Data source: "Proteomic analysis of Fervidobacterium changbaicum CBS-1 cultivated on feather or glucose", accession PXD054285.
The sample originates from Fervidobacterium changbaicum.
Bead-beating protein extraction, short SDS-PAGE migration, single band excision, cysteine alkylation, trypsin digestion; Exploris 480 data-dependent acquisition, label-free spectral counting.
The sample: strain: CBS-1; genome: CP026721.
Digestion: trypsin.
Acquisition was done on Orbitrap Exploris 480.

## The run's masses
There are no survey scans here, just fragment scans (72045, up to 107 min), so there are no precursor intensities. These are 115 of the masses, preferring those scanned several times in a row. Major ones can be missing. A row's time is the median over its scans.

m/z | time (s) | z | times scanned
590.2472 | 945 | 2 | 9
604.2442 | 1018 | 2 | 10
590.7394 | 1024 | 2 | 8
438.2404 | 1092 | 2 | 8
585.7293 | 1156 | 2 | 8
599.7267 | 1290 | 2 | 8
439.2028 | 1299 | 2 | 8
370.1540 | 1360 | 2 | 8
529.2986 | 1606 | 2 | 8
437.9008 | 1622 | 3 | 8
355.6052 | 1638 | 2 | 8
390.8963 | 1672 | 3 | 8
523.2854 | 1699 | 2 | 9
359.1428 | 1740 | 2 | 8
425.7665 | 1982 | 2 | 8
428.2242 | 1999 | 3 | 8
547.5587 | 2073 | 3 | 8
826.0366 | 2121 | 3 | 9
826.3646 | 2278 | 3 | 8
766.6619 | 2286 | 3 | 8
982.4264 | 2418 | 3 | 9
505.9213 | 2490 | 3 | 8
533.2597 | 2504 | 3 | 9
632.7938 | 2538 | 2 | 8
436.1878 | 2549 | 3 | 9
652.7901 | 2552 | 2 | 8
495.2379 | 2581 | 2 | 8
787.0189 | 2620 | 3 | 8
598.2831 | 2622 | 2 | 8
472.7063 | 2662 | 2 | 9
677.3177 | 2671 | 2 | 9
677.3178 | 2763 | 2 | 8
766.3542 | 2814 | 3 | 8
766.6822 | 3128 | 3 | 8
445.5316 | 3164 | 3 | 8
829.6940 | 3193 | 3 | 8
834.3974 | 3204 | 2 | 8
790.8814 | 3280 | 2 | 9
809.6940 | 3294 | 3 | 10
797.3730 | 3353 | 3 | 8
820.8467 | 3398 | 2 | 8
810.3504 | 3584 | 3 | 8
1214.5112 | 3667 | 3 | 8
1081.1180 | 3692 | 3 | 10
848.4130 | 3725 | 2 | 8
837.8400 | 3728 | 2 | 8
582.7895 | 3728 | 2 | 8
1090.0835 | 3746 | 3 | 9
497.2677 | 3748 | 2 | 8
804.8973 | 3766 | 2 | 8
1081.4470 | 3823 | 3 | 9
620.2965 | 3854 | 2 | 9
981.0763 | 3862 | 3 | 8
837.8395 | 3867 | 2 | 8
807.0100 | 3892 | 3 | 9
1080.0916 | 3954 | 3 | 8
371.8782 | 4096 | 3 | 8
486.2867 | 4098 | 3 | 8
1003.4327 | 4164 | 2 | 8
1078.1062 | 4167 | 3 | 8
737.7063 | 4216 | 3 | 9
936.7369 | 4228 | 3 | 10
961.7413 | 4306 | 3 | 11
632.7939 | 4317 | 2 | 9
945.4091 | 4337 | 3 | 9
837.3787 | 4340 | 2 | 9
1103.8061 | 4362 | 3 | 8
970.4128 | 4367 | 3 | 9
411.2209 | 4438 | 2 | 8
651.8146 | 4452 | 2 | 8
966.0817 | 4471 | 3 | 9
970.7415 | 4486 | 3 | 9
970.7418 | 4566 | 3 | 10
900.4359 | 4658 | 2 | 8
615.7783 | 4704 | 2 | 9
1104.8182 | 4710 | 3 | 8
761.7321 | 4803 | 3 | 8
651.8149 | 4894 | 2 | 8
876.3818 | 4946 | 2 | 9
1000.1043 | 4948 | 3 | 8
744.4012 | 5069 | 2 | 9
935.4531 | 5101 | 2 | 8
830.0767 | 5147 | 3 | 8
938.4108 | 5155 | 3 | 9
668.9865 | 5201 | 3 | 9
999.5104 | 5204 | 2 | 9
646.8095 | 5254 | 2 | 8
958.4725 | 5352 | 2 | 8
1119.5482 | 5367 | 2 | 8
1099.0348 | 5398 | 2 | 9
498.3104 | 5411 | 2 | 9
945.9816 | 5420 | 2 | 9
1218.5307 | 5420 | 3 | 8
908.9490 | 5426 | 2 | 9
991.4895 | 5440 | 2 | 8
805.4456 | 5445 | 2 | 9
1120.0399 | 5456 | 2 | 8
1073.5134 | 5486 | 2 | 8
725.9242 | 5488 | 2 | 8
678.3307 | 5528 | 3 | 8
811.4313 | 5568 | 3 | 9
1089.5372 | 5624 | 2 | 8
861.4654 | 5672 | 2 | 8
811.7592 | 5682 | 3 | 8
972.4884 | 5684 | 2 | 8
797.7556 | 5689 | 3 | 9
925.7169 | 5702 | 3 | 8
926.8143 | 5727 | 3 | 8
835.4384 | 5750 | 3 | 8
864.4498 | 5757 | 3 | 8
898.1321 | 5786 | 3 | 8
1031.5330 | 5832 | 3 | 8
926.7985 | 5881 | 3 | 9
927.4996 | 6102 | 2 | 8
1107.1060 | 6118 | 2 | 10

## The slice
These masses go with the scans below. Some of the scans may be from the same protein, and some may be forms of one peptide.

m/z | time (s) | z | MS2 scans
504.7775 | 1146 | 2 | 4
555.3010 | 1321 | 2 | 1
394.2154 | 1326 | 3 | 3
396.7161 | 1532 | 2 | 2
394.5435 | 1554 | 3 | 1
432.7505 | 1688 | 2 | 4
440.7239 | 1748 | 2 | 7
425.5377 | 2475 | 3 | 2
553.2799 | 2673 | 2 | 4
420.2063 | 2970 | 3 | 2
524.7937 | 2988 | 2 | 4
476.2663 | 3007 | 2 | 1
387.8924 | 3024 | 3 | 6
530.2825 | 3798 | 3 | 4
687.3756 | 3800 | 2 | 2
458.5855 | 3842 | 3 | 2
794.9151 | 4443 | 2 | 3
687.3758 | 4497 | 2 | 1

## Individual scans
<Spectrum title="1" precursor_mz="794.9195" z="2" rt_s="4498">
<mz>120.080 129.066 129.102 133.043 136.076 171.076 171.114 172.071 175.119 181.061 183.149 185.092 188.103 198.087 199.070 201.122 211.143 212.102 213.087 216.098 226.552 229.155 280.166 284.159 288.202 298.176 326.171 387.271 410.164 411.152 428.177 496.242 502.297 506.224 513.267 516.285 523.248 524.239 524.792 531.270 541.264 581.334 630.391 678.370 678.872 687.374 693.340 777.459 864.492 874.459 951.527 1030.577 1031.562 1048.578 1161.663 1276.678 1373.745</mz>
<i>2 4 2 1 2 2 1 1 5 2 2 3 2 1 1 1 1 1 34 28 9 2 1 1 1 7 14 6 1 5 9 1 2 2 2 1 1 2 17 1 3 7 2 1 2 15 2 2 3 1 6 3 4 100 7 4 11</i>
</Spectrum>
Assignments:
| m/z | ion |
|---|---|
| 175.119 | y1 |
| 288.202 | y2 |
| 387.271 | y3 |
| 502.297 | y4 |
| 630.391 | y5 |
| 777.459 | y6 |
| 864.492 | y7 |
| 951.527 | y8 |
| 1048.578 | y9 |
| 524.792 | y9^2+ |
| 1161.663 | y10 |
| 581.334 | y10^2+ |
| 1276.678 | y11 |
| 1373.745 | y12 |
| 687.374 | y12^2+ |
| 216.098 | b2 |
| 428.177 | b4 |
| 541.264 | b5 |
| 1030.577 | y9-18 |
| 516.285 | y9-17^2+ |
| 678.370 | y12-18^2+ |
| 198.087 | b2-18 |
| 199.070 | b2-17 |
| 410.164 | b4-18 |
| 411.152 | b4-17 |
| 523.248 | b5-18 |
| 524.239 | b5-17 |
| 188.103 | a2 |
| 513.267 | a5 |
| 183.149 | int IP-28 |
| 185.092 | int PS |
| 211.143 | int IP |
| 212.102 | int NP |
| 213.087 | int PD |
| 280.166 | int IPS-18 |
| 298.176 | int IPS |
| 326.171 | int PDI |
| 120.080 | Imm-F |
| 678.872 | y12-18^2+ iso1 |
Putative peptide: TNPDIPSSFKDVIR - 99%
Source protein: Peptide ABC transporter substrate-binding protein (CBS1_06675, A0ABX5QSF3)

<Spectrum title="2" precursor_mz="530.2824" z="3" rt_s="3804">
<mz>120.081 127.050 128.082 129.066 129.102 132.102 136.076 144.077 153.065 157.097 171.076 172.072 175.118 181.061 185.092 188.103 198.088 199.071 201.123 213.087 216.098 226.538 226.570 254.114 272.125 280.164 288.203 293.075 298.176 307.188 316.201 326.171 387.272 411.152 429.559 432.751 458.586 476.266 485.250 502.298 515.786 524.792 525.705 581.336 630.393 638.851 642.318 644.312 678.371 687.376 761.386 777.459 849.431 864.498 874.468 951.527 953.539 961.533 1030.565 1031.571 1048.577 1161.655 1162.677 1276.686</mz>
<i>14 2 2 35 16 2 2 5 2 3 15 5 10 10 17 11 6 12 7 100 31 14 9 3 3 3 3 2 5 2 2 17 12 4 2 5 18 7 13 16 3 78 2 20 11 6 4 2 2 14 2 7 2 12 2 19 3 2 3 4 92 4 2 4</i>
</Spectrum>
The same neutral mass as scan 1, at another charge, but 12 min earlier. Shared peaks include scan 1's y7, y8, y9, y9^2+, y10, y10^2+, y11 and y12^2+.
Assignments:
| m/z | ion |
|---|---|
| 175.118 | y1 |
| 288.203 | y2 |
| 387.272 | y3 |
| 502.298 | y4 |
| 630.393 | y5 |
| 777.459 | y6 |
| 864.498 | y7 |
| 432.751 | y7^2+ |
| 951.527 | y8 |
| 476.266 | y8^2+ |
| 1048.577 | y9 |
| 524.792 | y9^2+ |
| 1161.655 | y10 |
| 581.336 | y10^2+ |
| 1276.686 | y11 |
| 638.851 | y11^2+ |
| 687.376 | y12^2+ |
| 458.586 | y12^3+ |
| 216.098 | b2 |
| 307.188 | y5-17^2+ |
| 1030.565 | y9-18 |
| 515.786 | y9-18^2+ |
| 678.371 | y12-18^2+ |
| 198.088 | b2-18 |
| 199.071 | b2-17 |
| 411.152 | b4-17 |
| 642.318 | b12-18^2+ |
| 188.103 | a2 |
| 157.097 | int PS-28 |
| 185.092 | int PS |
| 213.087 | int PD |
| 254.114 | int PSS-18 |
| 272.125 | int PSS |
| 280.164 | int IPS-18 |
| 298.176 | int IPS |
| 326.171 | int PDI |
| 120.081 | Imm-F |
Putative peptide: TNPDIPSSFKDVIR - 99%
Source protein: Peptide ABC transporter substrate-binding protein (CBS1_06675, A0ABX5QSF3)

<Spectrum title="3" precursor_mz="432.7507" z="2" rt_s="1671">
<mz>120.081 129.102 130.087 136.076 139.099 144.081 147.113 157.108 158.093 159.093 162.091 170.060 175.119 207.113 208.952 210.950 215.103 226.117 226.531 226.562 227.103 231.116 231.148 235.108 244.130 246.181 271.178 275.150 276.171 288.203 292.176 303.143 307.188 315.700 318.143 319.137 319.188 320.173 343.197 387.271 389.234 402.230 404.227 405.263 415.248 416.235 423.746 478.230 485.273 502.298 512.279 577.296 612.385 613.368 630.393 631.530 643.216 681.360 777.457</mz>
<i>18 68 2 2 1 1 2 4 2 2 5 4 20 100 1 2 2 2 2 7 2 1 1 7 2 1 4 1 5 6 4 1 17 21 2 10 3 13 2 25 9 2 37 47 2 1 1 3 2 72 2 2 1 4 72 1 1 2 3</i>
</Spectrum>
Relative to scan 1, this peptide measures about 724.34 Da lighter. The peaks in common include that scan's y1, y2, y3, y4, y5 and y6.
Assignments:
| m/z | ion |
|---|---|
| 175.119 | y1 |
| 288.203 | y2 |
| 387.271 | y3 |
| 502.298 | y4 |
| 630.393 | y5 |
| 315.700 | y5^2+ |
| 777.457 | y6 |
| 389.234 | y6^2+ |
| 235.108 | b2 |
| 478.230 | b4 |
| 577.296 | b5 |
| 157.108 | y1-18 |
| 158.093 | y1-17 |
| 271.178 | y2-17 |
| 485.273 | y4-17 |
| 612.385 | y5-18 |
| 613.368 | y5-17 |
| 307.188 | y5-17^2+ |
| 207.113 | a2 |
| 423.746 | parent-18^2+ |
| 215.103 | int DV |
| 244.130 | int KD |
| 276.171 | int FK |
| 343.197 | int KDV |
| 120.081 | Imm-F |
Putative peptide: SFKDVIR - 99%
Source protein: Peptide ABC transporter substrate-binding protein (CBS1_06675, A0ABX5QSF3)

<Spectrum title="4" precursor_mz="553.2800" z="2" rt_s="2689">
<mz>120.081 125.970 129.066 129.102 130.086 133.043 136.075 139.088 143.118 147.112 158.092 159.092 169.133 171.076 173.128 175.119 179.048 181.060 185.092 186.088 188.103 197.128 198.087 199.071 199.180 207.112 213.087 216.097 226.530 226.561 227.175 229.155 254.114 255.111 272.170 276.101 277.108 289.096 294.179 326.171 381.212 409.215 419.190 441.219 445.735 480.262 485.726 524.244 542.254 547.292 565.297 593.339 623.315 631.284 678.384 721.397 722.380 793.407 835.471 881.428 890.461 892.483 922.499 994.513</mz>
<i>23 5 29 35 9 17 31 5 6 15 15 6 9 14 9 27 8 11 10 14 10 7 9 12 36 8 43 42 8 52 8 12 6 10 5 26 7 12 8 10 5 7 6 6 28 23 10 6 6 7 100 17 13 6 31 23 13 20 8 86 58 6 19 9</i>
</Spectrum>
Relative to scan 1, the neutral mass is about 483.28 Da lighter. Shared peaks include scan 1's b2. Moved by the same mass: that scan's y5 to 147.112 (y1 here), y6 to 294.179 (y2 here), y7 to 381.212 (y3 here), y9 to 565.297 (y5 here), y10 to 678.384 (y6 here).
Assignments:
| m/z | ion |
|---|---|
| 147.112 | y1 |
| 294.179 | y2 |
| 381.212 | y3 |
| 565.297 | y5 |
| 678.384 | y6 |
| 793.407 | y7 |
| 890.461 | y8 |
| 445.735 | y8^2+ |
| 216.097 | b2 |
| 129.102 | y1-18 |
| 130.086 | y1-17 |
| 547.292 | y5-18 |
| 198.087 | b2-18 |
| 199.071 | b2-17 |
| 188.103 | a2 |
| 326.171 | int PDI |
| 419.190 | int PSSF |
| 120.081 | Imm-F |
Putative peptide: TNPDIPSSFK - 99%
Source protein: Peptide ABC transporter substrate-binding protein (CBS1_06675, A0ABX5QSF3)

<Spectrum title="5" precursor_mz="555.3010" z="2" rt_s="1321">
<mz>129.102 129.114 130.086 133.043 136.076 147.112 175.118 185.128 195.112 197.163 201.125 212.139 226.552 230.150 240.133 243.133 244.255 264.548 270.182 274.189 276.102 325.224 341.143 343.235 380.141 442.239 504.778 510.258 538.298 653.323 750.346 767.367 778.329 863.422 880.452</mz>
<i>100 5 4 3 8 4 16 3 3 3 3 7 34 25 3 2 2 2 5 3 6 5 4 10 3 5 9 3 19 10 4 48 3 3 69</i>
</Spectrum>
Assignments:
| m/z | ion |
|---|---|
| 175.118 | y1 |
| 274.189 | y2 |
| 538.298 | y4 |
| 653.323 | y5 |
| 767.367 | y6 |
| 880.452 | y7 |
| 504.778 | y8^2+ |
| 230.150 | b2 |
| 343.235 | b3 |
| 750.346 | y6-17 |
| 863.422 | y7-17 |
| 212.139 | b2-18 |
| 325.224 | b3-18 |
| 201.125 | int TV |
| 129.114 | Imm-R |
| 136.076 | Imm-Y |
Putative peptide: TKINDYTVR - 99%
Source protein: Peptide ABC transporter substrate-binding protein (CBS1_06675, A0ABX5QSF3)

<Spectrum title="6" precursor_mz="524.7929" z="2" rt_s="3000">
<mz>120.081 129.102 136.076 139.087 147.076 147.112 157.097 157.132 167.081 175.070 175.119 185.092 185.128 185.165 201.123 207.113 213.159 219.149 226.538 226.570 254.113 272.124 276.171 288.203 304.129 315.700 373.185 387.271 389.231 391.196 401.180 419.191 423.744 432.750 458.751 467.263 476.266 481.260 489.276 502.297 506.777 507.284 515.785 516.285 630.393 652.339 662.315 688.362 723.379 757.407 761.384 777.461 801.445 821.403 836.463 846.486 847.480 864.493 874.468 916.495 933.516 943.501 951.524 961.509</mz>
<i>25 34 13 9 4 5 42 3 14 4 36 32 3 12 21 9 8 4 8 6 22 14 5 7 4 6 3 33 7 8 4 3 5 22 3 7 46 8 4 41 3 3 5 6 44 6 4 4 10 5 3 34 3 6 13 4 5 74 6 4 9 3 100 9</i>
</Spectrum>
Against scan 3, this peptide measures about 184.08 Da heavier. Recurring here: that scan's y1, y2, y3, y4, y5, y5^2+, y6 and y6^2+. Moved by the same mass: scan 3's b2 to 419.191 (b4 here), b4 to 662.315 (b6 here), b5 to 761.384 (b7 here).
Assignments:
| m/z | ion |
|---|---|
| 175.119 | y1 |
| 288.203 | y2 |
| 387.271 | y3 |
| 502.297 | y4 |
| 630.393 | y5 |
| 315.700 | y5^2+ |
| 777.461 | y6 |
| 389.231 | y6^2+ |
| 864.493 | y7 |
| 432.750 | y7^2+ |
| 951.524 | y8 |
| 476.266 | y8^2+ |
| 185.092 | b2 |
| 272.124 | b3 |
| 419.191 | b4 |
| 662.315 | b6 |
| 761.384 | b7 |
| 874.468 | b8 |
| 846.486 | y7-18 |
| 423.744 | y7-18^2+ |
| 933.516 | y8-18 |
| 467.263 | y8-18^2+ |
| 167.081 | b2-18 |
| 254.113 | b3-18 |
| 401.180 | b4-18 |
| 157.097 | a2 |
| 391.196 | a4 |
| 515.785 | parent-18^2+ |
| 147.076 | int SS-28 |
| 175.070 | int SS |
| 185.165 | int VI-28 |
| 213.159 | int VI |
| 276.171 | int FK |
| 120.081 | Imm-F |
| 516.285 | parent-18^2+ iso1 |
Putative peptide: PSSFKDVIR - 99%
Source protein: Peptide ABC transporter substrate-binding protein (CBS1_06675, A0ABX5QSF3)

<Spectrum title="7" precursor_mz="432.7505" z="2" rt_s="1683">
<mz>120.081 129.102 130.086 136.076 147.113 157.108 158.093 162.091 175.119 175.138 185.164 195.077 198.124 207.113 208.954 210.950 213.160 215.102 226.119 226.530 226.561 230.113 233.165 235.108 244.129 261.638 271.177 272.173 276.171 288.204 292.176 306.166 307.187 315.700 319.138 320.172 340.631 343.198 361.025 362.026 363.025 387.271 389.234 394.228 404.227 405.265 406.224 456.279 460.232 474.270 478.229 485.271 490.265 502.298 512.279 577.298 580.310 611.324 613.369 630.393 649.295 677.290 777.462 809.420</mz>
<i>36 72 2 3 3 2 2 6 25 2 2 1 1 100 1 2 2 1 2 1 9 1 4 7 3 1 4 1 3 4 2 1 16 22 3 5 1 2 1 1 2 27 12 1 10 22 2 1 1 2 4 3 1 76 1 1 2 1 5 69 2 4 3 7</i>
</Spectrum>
The same precursor as scan 3 and at about the same time. The peaks in common include scan 3's y1, y2, y3, y4, y5, y5^2+, y6 and y6^2+.
Assignments:
| m/z | ion |
|---|---|
| 175.119 | y1 |
| 288.204 | y2 |
| 387.271 | y3 |
| 502.298 | y4 |
| 630.393 | y5 |
| 315.700 | y5^2+ |
| 777.462 | y6 |
| 389.234 | y6^2+ |
| 235.108 | b2 |
| 478.229 | b4 |
| 577.298 | b5 |
| 157.108 | y1-18 |
| 158.093 | y1-17 |
| 271.177 | y2-17 |
| 485.271 | y4-17 |
| 613.369 | y5-17 |
| 307.187 | y5-17^2+ |
| 207.113 | a2 |
| 185.164 | int VI-28 |
| 213.160 | int VI |
| 215.102 | int DV |
| 244.129 | int KD |
| 276.171 | int FK |
| 343.198 | int KDV |
| 456.279 | int KDVI |
| 490.265 | int FKDV |
| 120.081 | Imm-F |
Putative peptide: SFKDVIR - 99%
Source protein: Peptide ABC transporter substrate-binding protein (CBS1_06675, A0ABX5QSF3)

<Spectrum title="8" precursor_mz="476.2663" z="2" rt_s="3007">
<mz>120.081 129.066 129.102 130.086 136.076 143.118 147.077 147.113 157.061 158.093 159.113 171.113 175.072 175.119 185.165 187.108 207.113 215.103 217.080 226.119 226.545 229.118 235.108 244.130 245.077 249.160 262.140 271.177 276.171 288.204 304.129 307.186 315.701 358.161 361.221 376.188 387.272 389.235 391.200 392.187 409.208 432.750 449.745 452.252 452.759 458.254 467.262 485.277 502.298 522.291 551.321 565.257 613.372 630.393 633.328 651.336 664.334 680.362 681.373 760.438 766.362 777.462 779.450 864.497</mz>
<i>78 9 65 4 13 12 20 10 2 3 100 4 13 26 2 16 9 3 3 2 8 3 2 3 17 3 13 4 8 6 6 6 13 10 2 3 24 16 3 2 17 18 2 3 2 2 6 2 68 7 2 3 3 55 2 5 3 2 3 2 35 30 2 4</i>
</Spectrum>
Relative to scan 3, this peptide measures about 87.03 Da heavier. The peaks in common include scan 3's y1, y2, y3, y4, y5, y5^2+, y6 and y6^2+. Moved by the same mass: that scan's b4 to 565.257 (b5 here), b5 to 664.334 (b6 here).
Assignments:
| m/z | ion |
|---|---|
| 175.119 | y1 |
| 288.204 | y2 |
| 387.272 | y3 |
| 502.298 | y4 |
| 630.393 | y5 |
| 315.701 | y5^2+ |
| 777.462 | y6 |
| 389.235 | y6^2+ |
| 864.497 | y7 |
| 432.750 | y7^2+ |
| 175.072 | b2 |
| 565.257 | b5 |
| 664.334 | b6 |
| 158.093 | y1-17 |
| 271.177 | y2-17 |
| 613.372 | y5-17 |
| 307.186 | y5-17^2+ |
| 760.438 | y6-17 |
| 157.061 | b2-18 |
| 304.129 | b3-18 |
| 147.077 | a2 |
| 467.262 | parent-18^2+ |
| 187.108 | int DV-28 |
| 207.113 | int SF-28 |
| 215.103 | int DV |
| 235.108 | int SF |
| 244.130 | int KD |
| 276.171 | int FK |
| 391.200 | int FKD |
| 120.081 | Imm-F |
Putative peptide: SSFKDVIR - 99%
Source protein: Peptide ABC transporter substrate-binding protein (CBS1_06675, A0ABX5QSF3)

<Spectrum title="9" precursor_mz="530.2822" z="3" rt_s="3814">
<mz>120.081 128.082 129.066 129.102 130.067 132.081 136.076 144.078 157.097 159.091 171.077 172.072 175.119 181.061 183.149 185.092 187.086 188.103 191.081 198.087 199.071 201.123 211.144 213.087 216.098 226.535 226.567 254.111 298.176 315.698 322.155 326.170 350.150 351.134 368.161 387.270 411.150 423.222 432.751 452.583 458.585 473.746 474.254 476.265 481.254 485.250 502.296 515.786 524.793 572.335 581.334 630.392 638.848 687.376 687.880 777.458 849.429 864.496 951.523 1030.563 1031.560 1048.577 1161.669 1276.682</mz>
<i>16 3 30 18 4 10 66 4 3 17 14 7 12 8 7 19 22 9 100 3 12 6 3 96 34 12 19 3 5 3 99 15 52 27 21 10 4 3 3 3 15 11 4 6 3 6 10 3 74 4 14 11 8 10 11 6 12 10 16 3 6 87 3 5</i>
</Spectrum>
Same neutral mass as scan 1, in a different charge state, but 11 min earlier. Shared peaks include that scan's y7, y8, y9, y9^2+, y10, y10^2+, y11 and y12^2+.
Assignments:
| m/z | ion |
|---|---|
| 175.119 | y1 |
| 387.270 | y3 |
| 502.296 | y4 |
| 630.392 | y5 |
| 315.698 | y5^2+ |
| 777.458 | y6 |
| 864.496 | y7 |
| 432.751 | y7^2+ |
| 951.523 | y8 |
| 476.265 | y8^2+ |
| 1048.577 | y9 |
| 524.793 | y9^2+ |
| 1161.669 | y10 |
| 581.334 | y10^2+ |
| 1276.682 | y11 |
| 638.848 | y11^2+ |
| 687.376 | y12^2+ |
| 458.585 | y12^3+ |
| 216.098 | b2 |
| 1030.563 | y9-18 |
| 1031.560 | y9-17 |
| 515.786 | y9-18^2+ |
| 572.335 | y10-18^2+ |
| 198.087 | b2-18 |
| 199.071 | b2-17 |
| 411.150 | b4-17 |
| 188.103 | a2 |
| 298.176 | int IPS |
| 326.170 | int PDI |
| 423.222 | int PDIP |
| 120.081 | Imm-F |
| 687.880 | y12^2+ iso1 |
Putative peptide: TNPDIPSSFKDVIR - 99%
Source protein: Peptide ABC transporter substrate-binding protein (CBS1_06675, A0ABX5QSF3)

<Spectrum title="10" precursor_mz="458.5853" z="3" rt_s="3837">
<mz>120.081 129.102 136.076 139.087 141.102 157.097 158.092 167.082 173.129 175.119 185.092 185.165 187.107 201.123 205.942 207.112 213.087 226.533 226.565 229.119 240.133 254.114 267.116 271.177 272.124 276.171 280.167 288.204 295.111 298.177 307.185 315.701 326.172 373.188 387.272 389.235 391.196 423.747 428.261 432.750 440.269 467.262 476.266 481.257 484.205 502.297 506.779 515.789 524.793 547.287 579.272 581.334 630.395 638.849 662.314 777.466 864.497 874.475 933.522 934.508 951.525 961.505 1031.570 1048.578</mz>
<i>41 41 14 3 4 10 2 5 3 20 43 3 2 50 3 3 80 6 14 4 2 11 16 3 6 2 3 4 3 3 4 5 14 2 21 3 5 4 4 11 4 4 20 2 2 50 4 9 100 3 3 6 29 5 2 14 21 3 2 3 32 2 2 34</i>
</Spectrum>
Against scan 1, this peptide measures about 215.09 Da lighter. The peaks in common include that scan's y4, y5, y6, y7, y8, y9, y9^2+ and y10^2+. Shifted by that mass: that scan's b4 to 213.087 (b2 here), b5 to 326.172 (b3 here).
Assignments:
| m/z | ion |
|---|---|
| 175.119 | y1 |
| 288.204 | y2 |
| 387.272 | y3 |
| 502.297 | y4 |
| 630.395 | y5 |
| 315.701 | y5^2+ |
| 777.466 | y6 |
| 389.235 | y6^2+ |
| 864.497 | y7 |
| 432.750 | y7^2+ |
| 951.525 | y8 |
| 476.266 | y8^2+ |
| 1048.578 | y9 |
| 524.793 | y9^2+ |
| 581.334 | y10^2+ |
| 638.849 | y11^2+ |
| 213.087 | b2 |
| 326.172 | b3 |
| 158.092 | y1-17 |
| 271.177 | y2-17 |
| 307.185 | y5-17^2+ |
| 423.747 | y7-18^2+ |
| 933.522 | y8-18 |
| 934.508 | y8-17 |
| 467.262 | y8-18^2+ |
| 515.789 | y9-18^2+ |
| 579.272 | b6-18 |
| 185.092 | a2 |
| 298.177 | a3 |
| 201.123 | int DI-28 |
| 229.119 | int DI |
| 254.114 | int PSS-18 |
| 272.124 | int PSS |
| 276.171 | int FK |
| 391.196 | int FKD |
| 547.287 | int PSSFK |
| 662.314 | int PSSFKD |
| 120.081 | Imm-F |
Putative peptide: PDIPSSFKDVIR - 99%
Source protein: Peptide ABC transporter substrate-binding protein (CBS1_06675, A0ABX5QSF3)

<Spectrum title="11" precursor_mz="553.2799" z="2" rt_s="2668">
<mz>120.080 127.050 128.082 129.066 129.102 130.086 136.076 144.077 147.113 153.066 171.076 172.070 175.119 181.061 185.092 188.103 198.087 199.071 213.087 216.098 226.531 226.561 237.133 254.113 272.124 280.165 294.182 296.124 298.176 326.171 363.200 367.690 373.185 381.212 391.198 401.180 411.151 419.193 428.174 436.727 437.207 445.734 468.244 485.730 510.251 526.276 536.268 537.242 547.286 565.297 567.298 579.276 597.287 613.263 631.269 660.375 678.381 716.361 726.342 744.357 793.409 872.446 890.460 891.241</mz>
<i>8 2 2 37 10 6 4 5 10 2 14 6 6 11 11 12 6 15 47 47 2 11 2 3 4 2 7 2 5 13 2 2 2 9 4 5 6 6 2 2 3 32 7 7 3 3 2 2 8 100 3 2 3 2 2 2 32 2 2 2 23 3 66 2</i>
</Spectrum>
Same precursor as scan 4 and at about the same time. Recurring here: that scan's y1, y2, y3, y5, y6, y7, y8 and y8^2+.
Assignments:
| m/z | ion |
|---|---|
| 147.113 | y1 |
| 294.182 | y2 |
| 381.212 | y3 |
| 468.244 | y4 |
| 565.297 | y5 |
| 678.381 | y6 |
| 793.409 | y7 |
| 890.460 | y8 |
| 445.734 | y8^2+ |
| 216.098 | b2 |
| 428.174 | b4 |
| 129.102 | y1-18 |
| 130.086 | y1-17 |
| 363.200 | y3-18 |
| 547.286 | y5-18 |
| 660.375 | y6-18 |
| 872.446 | y8-18 |
| 436.727 | y8-18^2+ |
| 198.087 | b2-18 |
| 199.071 | b2-17 |
| 296.124 | b3-17 |
| 411.151 | b4-17 |
| 188.103 | a2 |
| 185.092 | int PS |
| 213.087 | int PD |
| 254.113 | int PSS-18 |
| 272.124 | int PSS |
| 280.165 | int IPS-18 |
| 298.176 | int IPS |
| 326.171 | int PDI |
| 419.193 | int PSSF |
| 597.287 | int PDIPSS |
| 120.080 | Imm-F |
Putative peptide: TNPDIPSSFK - 99%
Source protein: Peptide ABC transporter substrate-binding protein (CBS1_06675, A0ABX5QSF3)

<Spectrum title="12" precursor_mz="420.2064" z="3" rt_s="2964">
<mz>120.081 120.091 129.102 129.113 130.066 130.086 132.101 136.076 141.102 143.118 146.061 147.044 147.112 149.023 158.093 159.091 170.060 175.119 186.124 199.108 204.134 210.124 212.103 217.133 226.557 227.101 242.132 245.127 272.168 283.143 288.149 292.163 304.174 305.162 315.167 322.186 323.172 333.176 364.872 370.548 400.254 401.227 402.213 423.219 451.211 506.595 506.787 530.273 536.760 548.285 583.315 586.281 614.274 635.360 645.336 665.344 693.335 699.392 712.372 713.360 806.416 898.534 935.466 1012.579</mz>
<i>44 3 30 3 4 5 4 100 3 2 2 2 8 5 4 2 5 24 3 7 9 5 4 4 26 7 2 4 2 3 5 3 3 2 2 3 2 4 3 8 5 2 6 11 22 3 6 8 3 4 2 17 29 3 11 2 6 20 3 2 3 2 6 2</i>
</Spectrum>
Assignments:
| m/z | ion |
|---|---|
| 175.119 | y1 |
| 322.186 | y2 |
| 210.124 | y3^2+ |
| 548.285 | y4 |
| 645.336 | y5 |
| 323.172 | y5^2+ |
| 288.149 | b2 |
| 451.211 | b3 |
| 614.274 | b4 |
| 158.093 | y1-17 |
| 305.162 | y2-17 |
| 401.227 | y3-18 |
| 402.213 | y3-17 |
| 530.273 | y4-18 |
| 129.113 | a1 |
| 423.219 | a3 |
| 586.281 | a4 |
| 199.108 | int PE-28 |
| 217.133 | int PF-28 |
| 227.101 | int PE |
| 245.127 | int PF |
| 120.081 | Imm-F |
| 136.076 | Imm-Y |
Putative peptide: RMYYPEPFR - 99%
Source protein: Peptide ABC transporter substrate-binding protein (CBS1_06675, A0ABX5QSF3)

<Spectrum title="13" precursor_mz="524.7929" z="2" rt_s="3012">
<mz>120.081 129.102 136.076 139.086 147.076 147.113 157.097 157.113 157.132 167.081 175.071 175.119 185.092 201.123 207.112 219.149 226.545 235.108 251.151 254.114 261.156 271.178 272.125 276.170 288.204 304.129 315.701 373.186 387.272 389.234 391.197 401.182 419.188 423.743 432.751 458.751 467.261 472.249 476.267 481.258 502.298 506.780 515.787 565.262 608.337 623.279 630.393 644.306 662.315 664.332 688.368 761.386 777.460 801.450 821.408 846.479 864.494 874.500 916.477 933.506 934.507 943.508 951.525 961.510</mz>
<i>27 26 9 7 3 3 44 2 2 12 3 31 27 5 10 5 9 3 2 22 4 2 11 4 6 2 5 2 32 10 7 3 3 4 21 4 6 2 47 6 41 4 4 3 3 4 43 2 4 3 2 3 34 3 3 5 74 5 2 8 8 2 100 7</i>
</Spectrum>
Same precursor as scan 6 and at about the same time. Shared peaks include scan 6's y5, y5^2+, y6, y6^2+, y7, y7^2+, y8 and y8^2+.
Assignments:
| m/z | ion |
|---|---|
| 175.119 | y1 |
| 288.204 | y2 |
| 387.272 | y3 |
| 502.298 | y4 |
| 630.393 | y5 |
| 315.701 | y5^2+ |
| 777.460 | y6 |
| 389.234 | y6^2+ |
| 864.494 | y7 |
| 432.751 | y7^2+ |
| 951.525 | y8 |
| 476.267 | y8^2+ |
| 185.092 | b2 |
| 272.125 | b3 |
| 419.188 | b4 |
| 662.315 | b6 |
| 761.386 | b7 |
| 271.178 | y2-17 |
| 846.479 | y7-18 |
| 423.743 | y7-18^2+ |
| 933.506 | y8-18 |
| 934.507 | y8-17 |
| 467.261 | y8-18^2+ |
| 167.081 | b2-18 |
| 254.114 | b3-18 |
| 401.182 | b4-18 |
| 644.306 | b6-18 |
| 157.097 | a2 |
| 391.197 | a4 |
| 515.787 | parent-18^2+ |
| 147.076 | int SS-28 |
| 175.071 | int SS |
| 207.112 | int SF-28 |
| 235.108 | int SF |
| 276.170 | int FK |
| 120.081 | Imm-F |
Putative peptide: PSSFKDVIR - 99%
Source protein: Peptide ABC transporter substrate-binding protein (CBS1_06675, A0ABX5QSF3)

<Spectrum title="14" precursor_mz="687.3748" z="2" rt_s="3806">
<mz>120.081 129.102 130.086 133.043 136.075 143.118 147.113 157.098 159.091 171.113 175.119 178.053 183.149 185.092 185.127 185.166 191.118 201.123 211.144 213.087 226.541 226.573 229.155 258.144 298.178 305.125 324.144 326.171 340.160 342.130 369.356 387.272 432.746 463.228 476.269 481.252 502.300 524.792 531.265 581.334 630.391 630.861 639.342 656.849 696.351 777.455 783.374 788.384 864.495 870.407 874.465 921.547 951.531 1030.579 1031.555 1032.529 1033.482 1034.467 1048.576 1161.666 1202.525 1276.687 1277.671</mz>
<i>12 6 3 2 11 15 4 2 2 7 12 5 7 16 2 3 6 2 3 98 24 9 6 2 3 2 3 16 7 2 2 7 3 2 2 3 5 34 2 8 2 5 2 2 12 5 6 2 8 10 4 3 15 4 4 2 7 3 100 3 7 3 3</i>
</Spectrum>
The same neutral mass as scan 10, in a different charge state. The peaks in common include scan 10's y6, y7, y7^2+, y8, y8^2+, y9, y9^2+ and y10^2+.
Assignments:
| m/z | ion |
|---|---|
| 175.119 | y1 |
| 387.272 | y3 |
| 502.300 | y4 |
| 630.391 | y5 |
| 777.455 | y6 |
| 864.495 | y7 |
| 432.746 | y7^2+ |
| 951.531 | y8 |
| 476.269 | y8^2+ |
| 1048.576 | y9 |
| 524.792 | y9^2+ |
| 1161.666 | y10 |
| 581.334 | y10^2+ |
| 1276.687 | y11 |
| 213.087 | b2 |
| 326.171 | b3 |
| 1030.579 | y9-18 |
| 1031.555 | y9-17 |
| 185.092 | a2 |
| 298.178 | a3 |
| 183.149 | int IP-28 |
| 211.144 | int IP |
| 120.081 | Imm-F |
Putative peptide: PDIPSSFKDVIR - 99%
Source protein: Peptide ABC transporter substrate-binding protein (CBS1_06675, A0ABX5QSF3)

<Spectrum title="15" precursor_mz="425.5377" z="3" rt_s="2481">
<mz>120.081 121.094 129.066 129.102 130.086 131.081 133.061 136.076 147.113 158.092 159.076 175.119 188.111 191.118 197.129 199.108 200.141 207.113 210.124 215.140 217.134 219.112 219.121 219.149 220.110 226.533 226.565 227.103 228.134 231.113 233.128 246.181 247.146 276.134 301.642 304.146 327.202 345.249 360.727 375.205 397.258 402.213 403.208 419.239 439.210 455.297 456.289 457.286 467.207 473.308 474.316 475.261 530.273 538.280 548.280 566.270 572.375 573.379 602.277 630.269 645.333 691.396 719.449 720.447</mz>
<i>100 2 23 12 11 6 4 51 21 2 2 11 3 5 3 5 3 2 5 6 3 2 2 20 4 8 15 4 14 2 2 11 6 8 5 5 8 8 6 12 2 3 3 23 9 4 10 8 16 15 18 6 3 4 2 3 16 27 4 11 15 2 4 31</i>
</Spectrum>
Compared with scan 12, the neutral mass is about 15.99 Da heavier. Shared peaks include that scan's y1, y3^2+, y4 and y5. Moved by the same mass: scan 12's b2 to 304.146, b3 to 467.207, b4 to 630.269.
Assignments:
| m/z | ion |
|---|---|
| 175.119 | y1 |
| 419.239 | y3 |
| 210.124 | y3^2+ |
| 548.280 | y4 |
| 645.333 | y5 |
| 304.146 | b2 |
| 467.207 | b3 |
| 630.269 | b4 |
| 158.092 | y1-17 |
| 402.213 | y3-17 |
| 530.273 | y4-18 |
| 403.208 | b3-64 |
| 566.270 | b4-64 |
| 439.210 | a3 |
| 602.277 | a4 |
| 120.081 | Imm-F |
| 136.076 | Imm-Y |
Putative peptide: RM(ox)YYPEPFR - 99%
Source protein: Peptide ABC transporter substrate-binding protein (CBS1_06675, A0ABX5QSF3)

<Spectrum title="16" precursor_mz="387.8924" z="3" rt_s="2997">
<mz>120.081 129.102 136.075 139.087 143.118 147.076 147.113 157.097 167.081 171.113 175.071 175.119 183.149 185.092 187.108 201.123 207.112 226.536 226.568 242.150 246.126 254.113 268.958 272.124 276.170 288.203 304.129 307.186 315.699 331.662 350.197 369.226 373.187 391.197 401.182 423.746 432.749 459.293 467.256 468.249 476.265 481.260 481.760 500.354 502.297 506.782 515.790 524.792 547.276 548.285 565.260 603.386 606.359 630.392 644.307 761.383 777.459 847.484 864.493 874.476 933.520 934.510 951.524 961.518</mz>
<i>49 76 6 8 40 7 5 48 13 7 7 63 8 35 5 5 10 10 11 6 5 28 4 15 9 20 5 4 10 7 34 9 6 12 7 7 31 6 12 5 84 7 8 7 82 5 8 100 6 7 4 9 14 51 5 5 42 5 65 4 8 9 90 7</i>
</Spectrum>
Compared with scan 6, this peptide measures about 113.08 Da heavier. Shared peaks include scan 6's y4, y5, y5^2+, y6, y7, y7^2+, y8 and y8^2+.
Assignments:
| m/z | ion |
|---|---|
| 175.119 | y1 |
| 288.203 | y2 |
| 502.297 | y4 |
| 630.392 | y5 |
| 315.699 | y5^2+ |
| 777.459 | y6 |
| 864.493 | y7 |
| 432.749 | y7^2+ |
| 951.524 | y8 |
| 476.265 | y8^2+ |
| 524.792 | y9^2+ |
| 350.197 | y9^3+ |
| 307.186 | y5-17^2+ |
| 423.746 | y7-18^2+ |
| 933.520 | y8-18 |
| 467.256 | y8-18^2+ |
| 515.790 | y9-18^2+ |
| 183.149 | a2 |
| 147.076 | int SS-28 |
| 157.097 | int PS-28 |
| 167.081 | int PS-18 |
| 175.071 | int SS |
| 185.092 | int PS |
| 254.113 | int PSS-18 |
| 272.124 | int PSS |
| 276.170 | int FK |
| 391.197 | int FKD |
| 120.081 | Imm-F |
Putative peptide: IPSSFKDVIR - 99%
Source protein: Peptide ABC transporter substrate-binding protein (CBS1_06675, A0ABX5QSF3)

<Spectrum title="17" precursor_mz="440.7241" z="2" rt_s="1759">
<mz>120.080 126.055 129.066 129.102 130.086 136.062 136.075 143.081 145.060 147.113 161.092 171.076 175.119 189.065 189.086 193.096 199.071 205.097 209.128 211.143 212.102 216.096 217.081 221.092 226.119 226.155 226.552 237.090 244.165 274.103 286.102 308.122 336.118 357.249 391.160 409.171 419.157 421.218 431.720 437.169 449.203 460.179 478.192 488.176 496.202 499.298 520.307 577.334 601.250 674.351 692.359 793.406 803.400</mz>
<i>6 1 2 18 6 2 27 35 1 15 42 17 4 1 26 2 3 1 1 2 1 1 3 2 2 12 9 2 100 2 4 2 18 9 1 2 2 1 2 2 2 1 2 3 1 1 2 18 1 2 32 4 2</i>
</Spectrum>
Assignments:
| m/z | ion |
|---|---|
| 147.113 | y1 |
| 244.165 | y2 |
| 357.249 | y3 |
| 520.307 | y4 |
| 577.334 | y5 |
| 692.359 | y6 |
| 793.406 | y7 |
| 189.086 | b2 |
| 129.102 | y1-18 |
| 130.086 | y1-17 |
| 226.155 | y2-18 |
| 171.076 | b2-18 |
| 286.102 | b3-18 |
| 161.092 | a2 |
| 431.720 | parent-18^2+ |
| 193.096 | int GY-28 |
| 199.071 | int TN(deam)-18 |
| 211.143 | int LP |
| 217.081 | int TN(deam) |
| 221.092 | int GY |
| 274.103 | int TN(deam)G |
| 336.118 | int N(deam)GY |
| 437.169 | int TN(deam)GY |
| 449.203 | int N(deam)GYL |
| 136.075 | Imm-Y |
Putative peptide: STN(deam)GYLPK - 99%
Source protein: Peptide ABC transporter substrate-binding protein (CBS1_06675, A0ABX5QSF3)

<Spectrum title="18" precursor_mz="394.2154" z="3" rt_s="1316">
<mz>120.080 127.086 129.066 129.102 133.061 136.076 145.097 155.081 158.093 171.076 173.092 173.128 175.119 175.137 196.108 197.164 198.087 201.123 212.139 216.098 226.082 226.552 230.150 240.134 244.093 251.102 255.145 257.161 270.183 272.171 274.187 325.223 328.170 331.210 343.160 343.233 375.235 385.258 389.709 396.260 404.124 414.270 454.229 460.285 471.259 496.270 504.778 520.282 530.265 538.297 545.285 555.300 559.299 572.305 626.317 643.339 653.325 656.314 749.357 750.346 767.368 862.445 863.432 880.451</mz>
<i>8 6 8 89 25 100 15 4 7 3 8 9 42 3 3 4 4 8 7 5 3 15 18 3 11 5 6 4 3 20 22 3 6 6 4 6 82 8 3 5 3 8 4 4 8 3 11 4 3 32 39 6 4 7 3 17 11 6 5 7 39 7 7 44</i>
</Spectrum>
Relative to scan 5, this peptide measures about 71.04 Da heavier. Shared peaks include scan 5's y1, y2, y4, y5, y6, y7 and y8^2+. Moved by the same mass: scan 5's b3 to 414.270 (b4 here).
Assignments:
| m/z | ion |
|---|---|
| 175.119 | y1 |
| 274.187 | y2 |
| 375.235 | y3 |
| 538.297 | y4 |
| 653.325 | y5 |
| 767.368 | y6 |
| 880.451 | y7 |
| 504.778 | y8^2+ |
| 555.300 | y9^2+ |
| 173.092 | b2 |
| 414.270 | b4 |
| 643.339 | b6 |
| 454.229 | b8^2+ |
| 158.093 | y1-17 |
| 257.161 | y2-17 |
| 520.282 | y4-18 |
| 749.357 | y6-18 |
| 750.346 | y6-17 |
| 862.445 | y7-18 |
| 863.432 | y7-17 |
| 155.081 | b2-18 |
| 396.260 | b4-18 |
| 626.317 | b6-17 |
| 145.097 | a2 |
| 173.128 | int TV-28 |
| 201.123 | int TV |
| 212.139 | int TK-18 |
| 230.150 | int TK |
| 325.223 | int TKI-18 |
| 343.160 | int IND |
| 343.233 | int TKI |
| 471.259 | int KIND |
| 136.076 | Imm-Y |
Putative peptide: ATKINDYTVR - 99%
Source protein: Peptide ABC transporter substrate-binding protein (CBS1_06675, A0ABX5QSF3)

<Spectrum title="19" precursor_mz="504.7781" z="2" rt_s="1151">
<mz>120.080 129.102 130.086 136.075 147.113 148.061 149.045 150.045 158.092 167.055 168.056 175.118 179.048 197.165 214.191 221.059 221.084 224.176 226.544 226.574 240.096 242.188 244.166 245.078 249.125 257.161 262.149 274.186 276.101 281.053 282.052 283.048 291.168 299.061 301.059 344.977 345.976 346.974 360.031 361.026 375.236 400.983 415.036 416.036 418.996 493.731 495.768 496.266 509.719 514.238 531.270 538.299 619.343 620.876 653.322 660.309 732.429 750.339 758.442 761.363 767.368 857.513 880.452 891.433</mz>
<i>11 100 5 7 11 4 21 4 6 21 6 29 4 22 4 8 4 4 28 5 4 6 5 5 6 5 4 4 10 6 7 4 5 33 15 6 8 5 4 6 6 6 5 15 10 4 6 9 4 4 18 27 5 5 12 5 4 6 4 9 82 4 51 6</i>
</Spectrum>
Relative to scan 5, this peptide measures about 101.05 Da lighter. Recurring here: scan 5's y1, y2, y4, y5, y6 and y7. Moved by the same mass: that scan's b3 to 242.188 (b2 here).
Assignments:
| m/z | ion |
|---|---|
| 175.118 | y1 |
| 274.186 | y2 |
| 375.236 | y3 |
| 538.299 | y4 |
| 653.322 | y5 |
| 767.368 | y6 |
| 880.452 | y7 |
| 242.188 | b2 |
| 158.092 | y1-17 |
| 257.161 | y2-17 |
| 750.339 | y6-17 |
| 224.176 | b2-18 |
| 214.191 | a2 |
| 495.768 | parent-18^2+ |
| 496.266 | parent-17^2+ |
| 136.075 | Imm-Y |
Putative peptide: KINDYTVR - 99%
Source protein: Peptide ABC transporter substrate-binding protein (CBS1_06675, A0ABX5QSF3)

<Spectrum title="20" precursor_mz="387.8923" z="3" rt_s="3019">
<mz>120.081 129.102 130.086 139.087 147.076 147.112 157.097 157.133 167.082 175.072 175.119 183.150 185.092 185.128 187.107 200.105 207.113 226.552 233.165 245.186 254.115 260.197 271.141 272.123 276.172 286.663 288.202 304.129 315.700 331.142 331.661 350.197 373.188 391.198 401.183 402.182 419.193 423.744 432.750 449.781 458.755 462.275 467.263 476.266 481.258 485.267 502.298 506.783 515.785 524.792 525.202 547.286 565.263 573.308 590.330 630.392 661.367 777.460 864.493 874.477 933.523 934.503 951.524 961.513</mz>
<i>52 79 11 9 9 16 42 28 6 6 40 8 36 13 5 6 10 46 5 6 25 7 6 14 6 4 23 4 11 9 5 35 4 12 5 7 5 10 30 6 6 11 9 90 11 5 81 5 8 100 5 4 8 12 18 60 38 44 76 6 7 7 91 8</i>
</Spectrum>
The same precursor as scan 16 and at about the same time. Shared peaks include scan 16's y5^2+, y6, y7, y7^2+, y8, y8^2+, y9^2+ and y9^3+.
Assignments:
| m/z | ion |
|---|---|
| 175.119 | y1 |
| 288.202 | y2 |
| 502.298 | y4 |
| 630.392 | y5 |
| 315.700 | y5^2+ |
| 777.460 | y6 |
| 864.493 | y7 |
| 432.750 | y7^2+ |
| 951.524 | y8 |
| 476.266 | y8^2+ |
| 524.792 | y9^2+ |
| 350.197 | y9^3+ |
| 485.267 | y4-17 |
| 423.744 | y7-18^2+ |
| 934.503 | y8-17 |
| 467.263 | y8-18^2+ |
| 515.785 | y9-18^2+ |
| 183.150 | a2 |
| 147.076 | int SS-28 |
| 157.097 | int PS-28 |
| 167.082 | int PS-18 |
| 175.072 | int SS |
| 185.092 | int PS |
| 254.115 | int PSS-18 |
| 272.123 | int PSS |
| 276.172 | int FK |
| 391.198 | int FKD |
| 419.193 | int PSSF |
| 547.286 | int PSSFK |
| 120.081 | Imm-F |
Putative peptide: IPSSFKDVIR - 99%
Source protein: Peptide ABC transporter substrate-binding protein (CBS1_06675, A0ABX5QSF3)

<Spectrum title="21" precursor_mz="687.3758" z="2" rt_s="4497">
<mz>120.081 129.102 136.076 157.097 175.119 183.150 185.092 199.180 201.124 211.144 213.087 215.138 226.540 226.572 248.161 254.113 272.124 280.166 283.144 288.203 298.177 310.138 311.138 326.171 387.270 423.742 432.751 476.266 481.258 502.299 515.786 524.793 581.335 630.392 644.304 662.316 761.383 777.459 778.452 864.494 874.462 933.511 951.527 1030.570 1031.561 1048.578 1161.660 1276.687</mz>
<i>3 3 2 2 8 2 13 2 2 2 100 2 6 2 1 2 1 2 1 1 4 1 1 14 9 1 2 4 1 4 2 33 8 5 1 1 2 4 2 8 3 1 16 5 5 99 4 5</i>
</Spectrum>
The same precursor as scan 14, but 12 min later. Recurring here: scan 14's y7^2+, y8, y8^2+, y9, y9^2+, y10, y10^2+ and y11.
Assignments:
| m/z | ion |
|---|---|
| 175.119 | y1 |
| 288.203 | y2 |
| 387.270 | y3 |
| 502.299 | y4 |
| 630.392 | y5 |
| 777.459 | y6 |
| 864.494 | y7 |
| 432.751 | y7^2+ |
| 951.527 | y8 |
| 476.266 | y8^2+ |
| 1048.578 | y9 |
| 524.793 | y9^2+ |
| 1161.660 | y10 |
| 581.335 | y10^2+ |
| 1276.687 | y11 |
| 213.087 | b2 |
| 326.171 | b3 |
| 423.742 | y7-18^2+ |
| 933.511 | y8-18 |
| 1030.570 | y9-18 |
| 1031.561 | y9-17 |
| 515.786 | y9-18^2+ |
| 185.092 | a2 |
| 298.177 | a3 |
| 183.150 | int IP-28 |
| 211.144 | int IP |
| 254.113 | int PSS-18 |
| 272.124 | int PSS |
| 662.316 | int PSSFKD |
| 120.081 | Imm-F |
Putative peptide: PDIPSSFKDVIR - 99%
Source protein: Peptide ABC transporter substrate-binding protein (CBS1_06675, A0ABX5QSF3)

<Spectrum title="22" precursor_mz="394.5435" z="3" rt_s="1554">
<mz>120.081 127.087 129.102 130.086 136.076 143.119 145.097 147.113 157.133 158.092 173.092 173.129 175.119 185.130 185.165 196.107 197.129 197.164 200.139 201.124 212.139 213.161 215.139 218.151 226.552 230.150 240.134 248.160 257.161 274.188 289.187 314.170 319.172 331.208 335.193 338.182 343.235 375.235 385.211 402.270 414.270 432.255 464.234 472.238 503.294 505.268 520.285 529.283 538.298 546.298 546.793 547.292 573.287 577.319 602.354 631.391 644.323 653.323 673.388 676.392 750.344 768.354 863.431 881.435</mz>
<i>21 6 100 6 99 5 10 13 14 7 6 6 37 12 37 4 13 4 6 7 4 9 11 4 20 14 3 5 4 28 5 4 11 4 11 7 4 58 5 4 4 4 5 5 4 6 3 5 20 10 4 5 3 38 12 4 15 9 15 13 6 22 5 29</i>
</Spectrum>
Relative to scan 18, this peptide measures about 0.98 Da heavier. Recurring here: that scan's b2, b4, y1, y2, y3, y4 and y5. Moved by the same mass, divided by the ion's charge: that scan's b6 to 644.323, y6 to 768.354, y7 to 881.435, y8^2+ to 505.268.
Assignments:
| m/z | ion |
|---|---|
| 175.119 | y1 |
| 274.188 | y2 |
| 375.235 | y3 |
| 538.298 | y4 |
| 653.323 | y5 |
| 768.354 | y6 |
| 881.435 | y7 |
| 505.268 | y8^2+ |
| 173.092 | b2 |
| 414.270 | b4 |
| 644.323 | b6 |
| 158.092 | y1-17 |
| 257.161 | y2-17 |
| 520.285 | y4-18 |
| 750.344 | y6-18 |
| 863.431 | y7-18 |
| 546.793 | y9-18^2+ |
| 145.097 | a2 |
| 173.129 | int TV-28 |
| 201.124 | int TV |
| 212.139 | int TK-18 |
| 230.150 | int TK |
| 343.235 | int TKI |
| 472.238 | int KIN(deam)D |
| 136.076 | Imm-Y |
| 547.292 | y9-18^2+ iso1 |
Putative peptide: ATKIN(deam)DYTVR - 99%
Source protein: Peptide ABC transporter substrate-binding protein (CBS1_06675, A0ABX5QSF3)

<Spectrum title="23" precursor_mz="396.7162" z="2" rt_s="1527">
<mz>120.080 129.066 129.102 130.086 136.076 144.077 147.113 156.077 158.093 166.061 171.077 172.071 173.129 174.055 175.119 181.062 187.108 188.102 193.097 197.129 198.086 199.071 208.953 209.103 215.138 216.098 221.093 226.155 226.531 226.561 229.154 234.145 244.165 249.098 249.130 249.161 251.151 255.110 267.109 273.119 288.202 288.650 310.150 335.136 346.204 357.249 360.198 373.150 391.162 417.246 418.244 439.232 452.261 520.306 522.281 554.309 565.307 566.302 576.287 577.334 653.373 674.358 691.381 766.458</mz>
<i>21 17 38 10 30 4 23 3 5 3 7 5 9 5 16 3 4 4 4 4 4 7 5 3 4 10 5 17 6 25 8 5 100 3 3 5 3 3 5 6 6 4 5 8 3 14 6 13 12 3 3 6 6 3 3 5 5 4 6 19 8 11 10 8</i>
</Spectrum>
Against scan 17, this peptide measures about 88.02 Da lighter. The peaks in common include that scan's y1, y2, y3 and y5.
Assignments:
| m/z | ion |
|---|---|
| 147.113 | y1 |
| 244.165 | y2 |
| 357.249 | y3 |
| 577.334 | y5 |
| 691.381 | y6 |
| 216.098 | b2 |
| 273.119 | b3 |
| 129.102 | y1-18 |
| 130.086 | y1-17 |
| 226.155 | y2-18 |
| 198.086 | b2-18 |
| 199.071 | b2-17 |
| 255.110 | b3-18 |
| 188.102 | a2 |
| 144.077 | int NG-28 |
| 172.071 | int NG |
| 193.097 | int GY-28 |
| 221.093 | int GY |
| 335.136 | int NGY |
| 136.076 | Imm-Y |
Putative peptide: TNGYLPK - 99%
Source protein: Peptide ABC transporter substrate-binding protein (CBS1_06675, A0ABX5QSF3)

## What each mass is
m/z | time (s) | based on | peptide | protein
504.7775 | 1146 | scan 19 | KINDYTVR | Peptide ABC transporter substrate-binding protein (A0ABX5QSF3)
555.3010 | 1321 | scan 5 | TKINDYTVR | Peptide ABC transporter substrate-binding protein (A0ABX5QSF3)
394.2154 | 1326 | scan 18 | ATKINDYTVR | Peptide ABC transporter substrate-binding protein (A0ABX5QSF3)
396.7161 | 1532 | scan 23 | TNGYLPK | Peptide ABC transporter substrate-binding protein (A0ABX5QSF3)
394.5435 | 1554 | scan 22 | ATKIN(deam)DYTVR | Peptide ABC transporter substrate-binding protein (A0ABX5QSF3)
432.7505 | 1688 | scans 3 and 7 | SFKDVIR | Peptide ABC transporter substrate-binding protein (A0ABX5QSF3)
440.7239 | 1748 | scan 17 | STN(deam)GYLPK | Peptide ABC transporter substrate-binding protein (A0ABX5QSF3)
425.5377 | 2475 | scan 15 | RM(ox)YYPEPFR | Peptide ABC transporter substrate-binding protein (A0ABX5QSF3)
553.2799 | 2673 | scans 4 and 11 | TNPDIPSSFK | Peptide ABC transporter substrate-binding protein (A0ABX5QSF3)
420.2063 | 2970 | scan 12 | RMYYPEPFR | Peptide ABC transporter substrate-binding protein (A0ABX5QSF3)
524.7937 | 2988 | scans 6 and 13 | PSSFKDVIR | Peptide ABC transporter substrate-binding protein (A0ABX5QSF3)
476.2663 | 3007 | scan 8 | SSFKDVIR | Peptide ABC transporter substrate-binding protein (A0ABX5QSF3)
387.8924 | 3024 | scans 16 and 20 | IPSSFKDVIR | Peptide ABC transporter substrate-binding protein (A0ABX5QSF3)
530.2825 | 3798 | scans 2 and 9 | TNPDIPSSFKDVIR | Peptide ABC transporter substrate-binding protein (A0ABX5QSF3)
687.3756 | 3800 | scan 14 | PDIPSSFKDVIR | Peptide ABC transporter substrate-binding protein (A0ABX5QSF3)
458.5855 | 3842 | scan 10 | PDIPSSFKDVIR | Peptide ABC transporter substrate-binding protein (A0ABX5QSF3)
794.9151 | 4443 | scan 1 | TNPDIPSSFKDVIR | Peptide ABC transporter substrate-binding protein (A0ABX5QSF3)
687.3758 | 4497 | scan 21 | PDIPSSFKDVIR | Peptide ABC transporter substrate-binding protein (A0ABX5QSF3)

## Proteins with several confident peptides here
- Scans 1, 2, 3, 4, 5, 6, 7, 8, 9, 10, 11, 12, 13, 14, 15, 16, 17, 18, 19, 20, 21, 22 and 23: 13 peptides of Peptide ABC transporter substrate-binding protein (CBS1_06675, A0ABX5QSF3). These scans cover residues 130-169 of its 582 residues.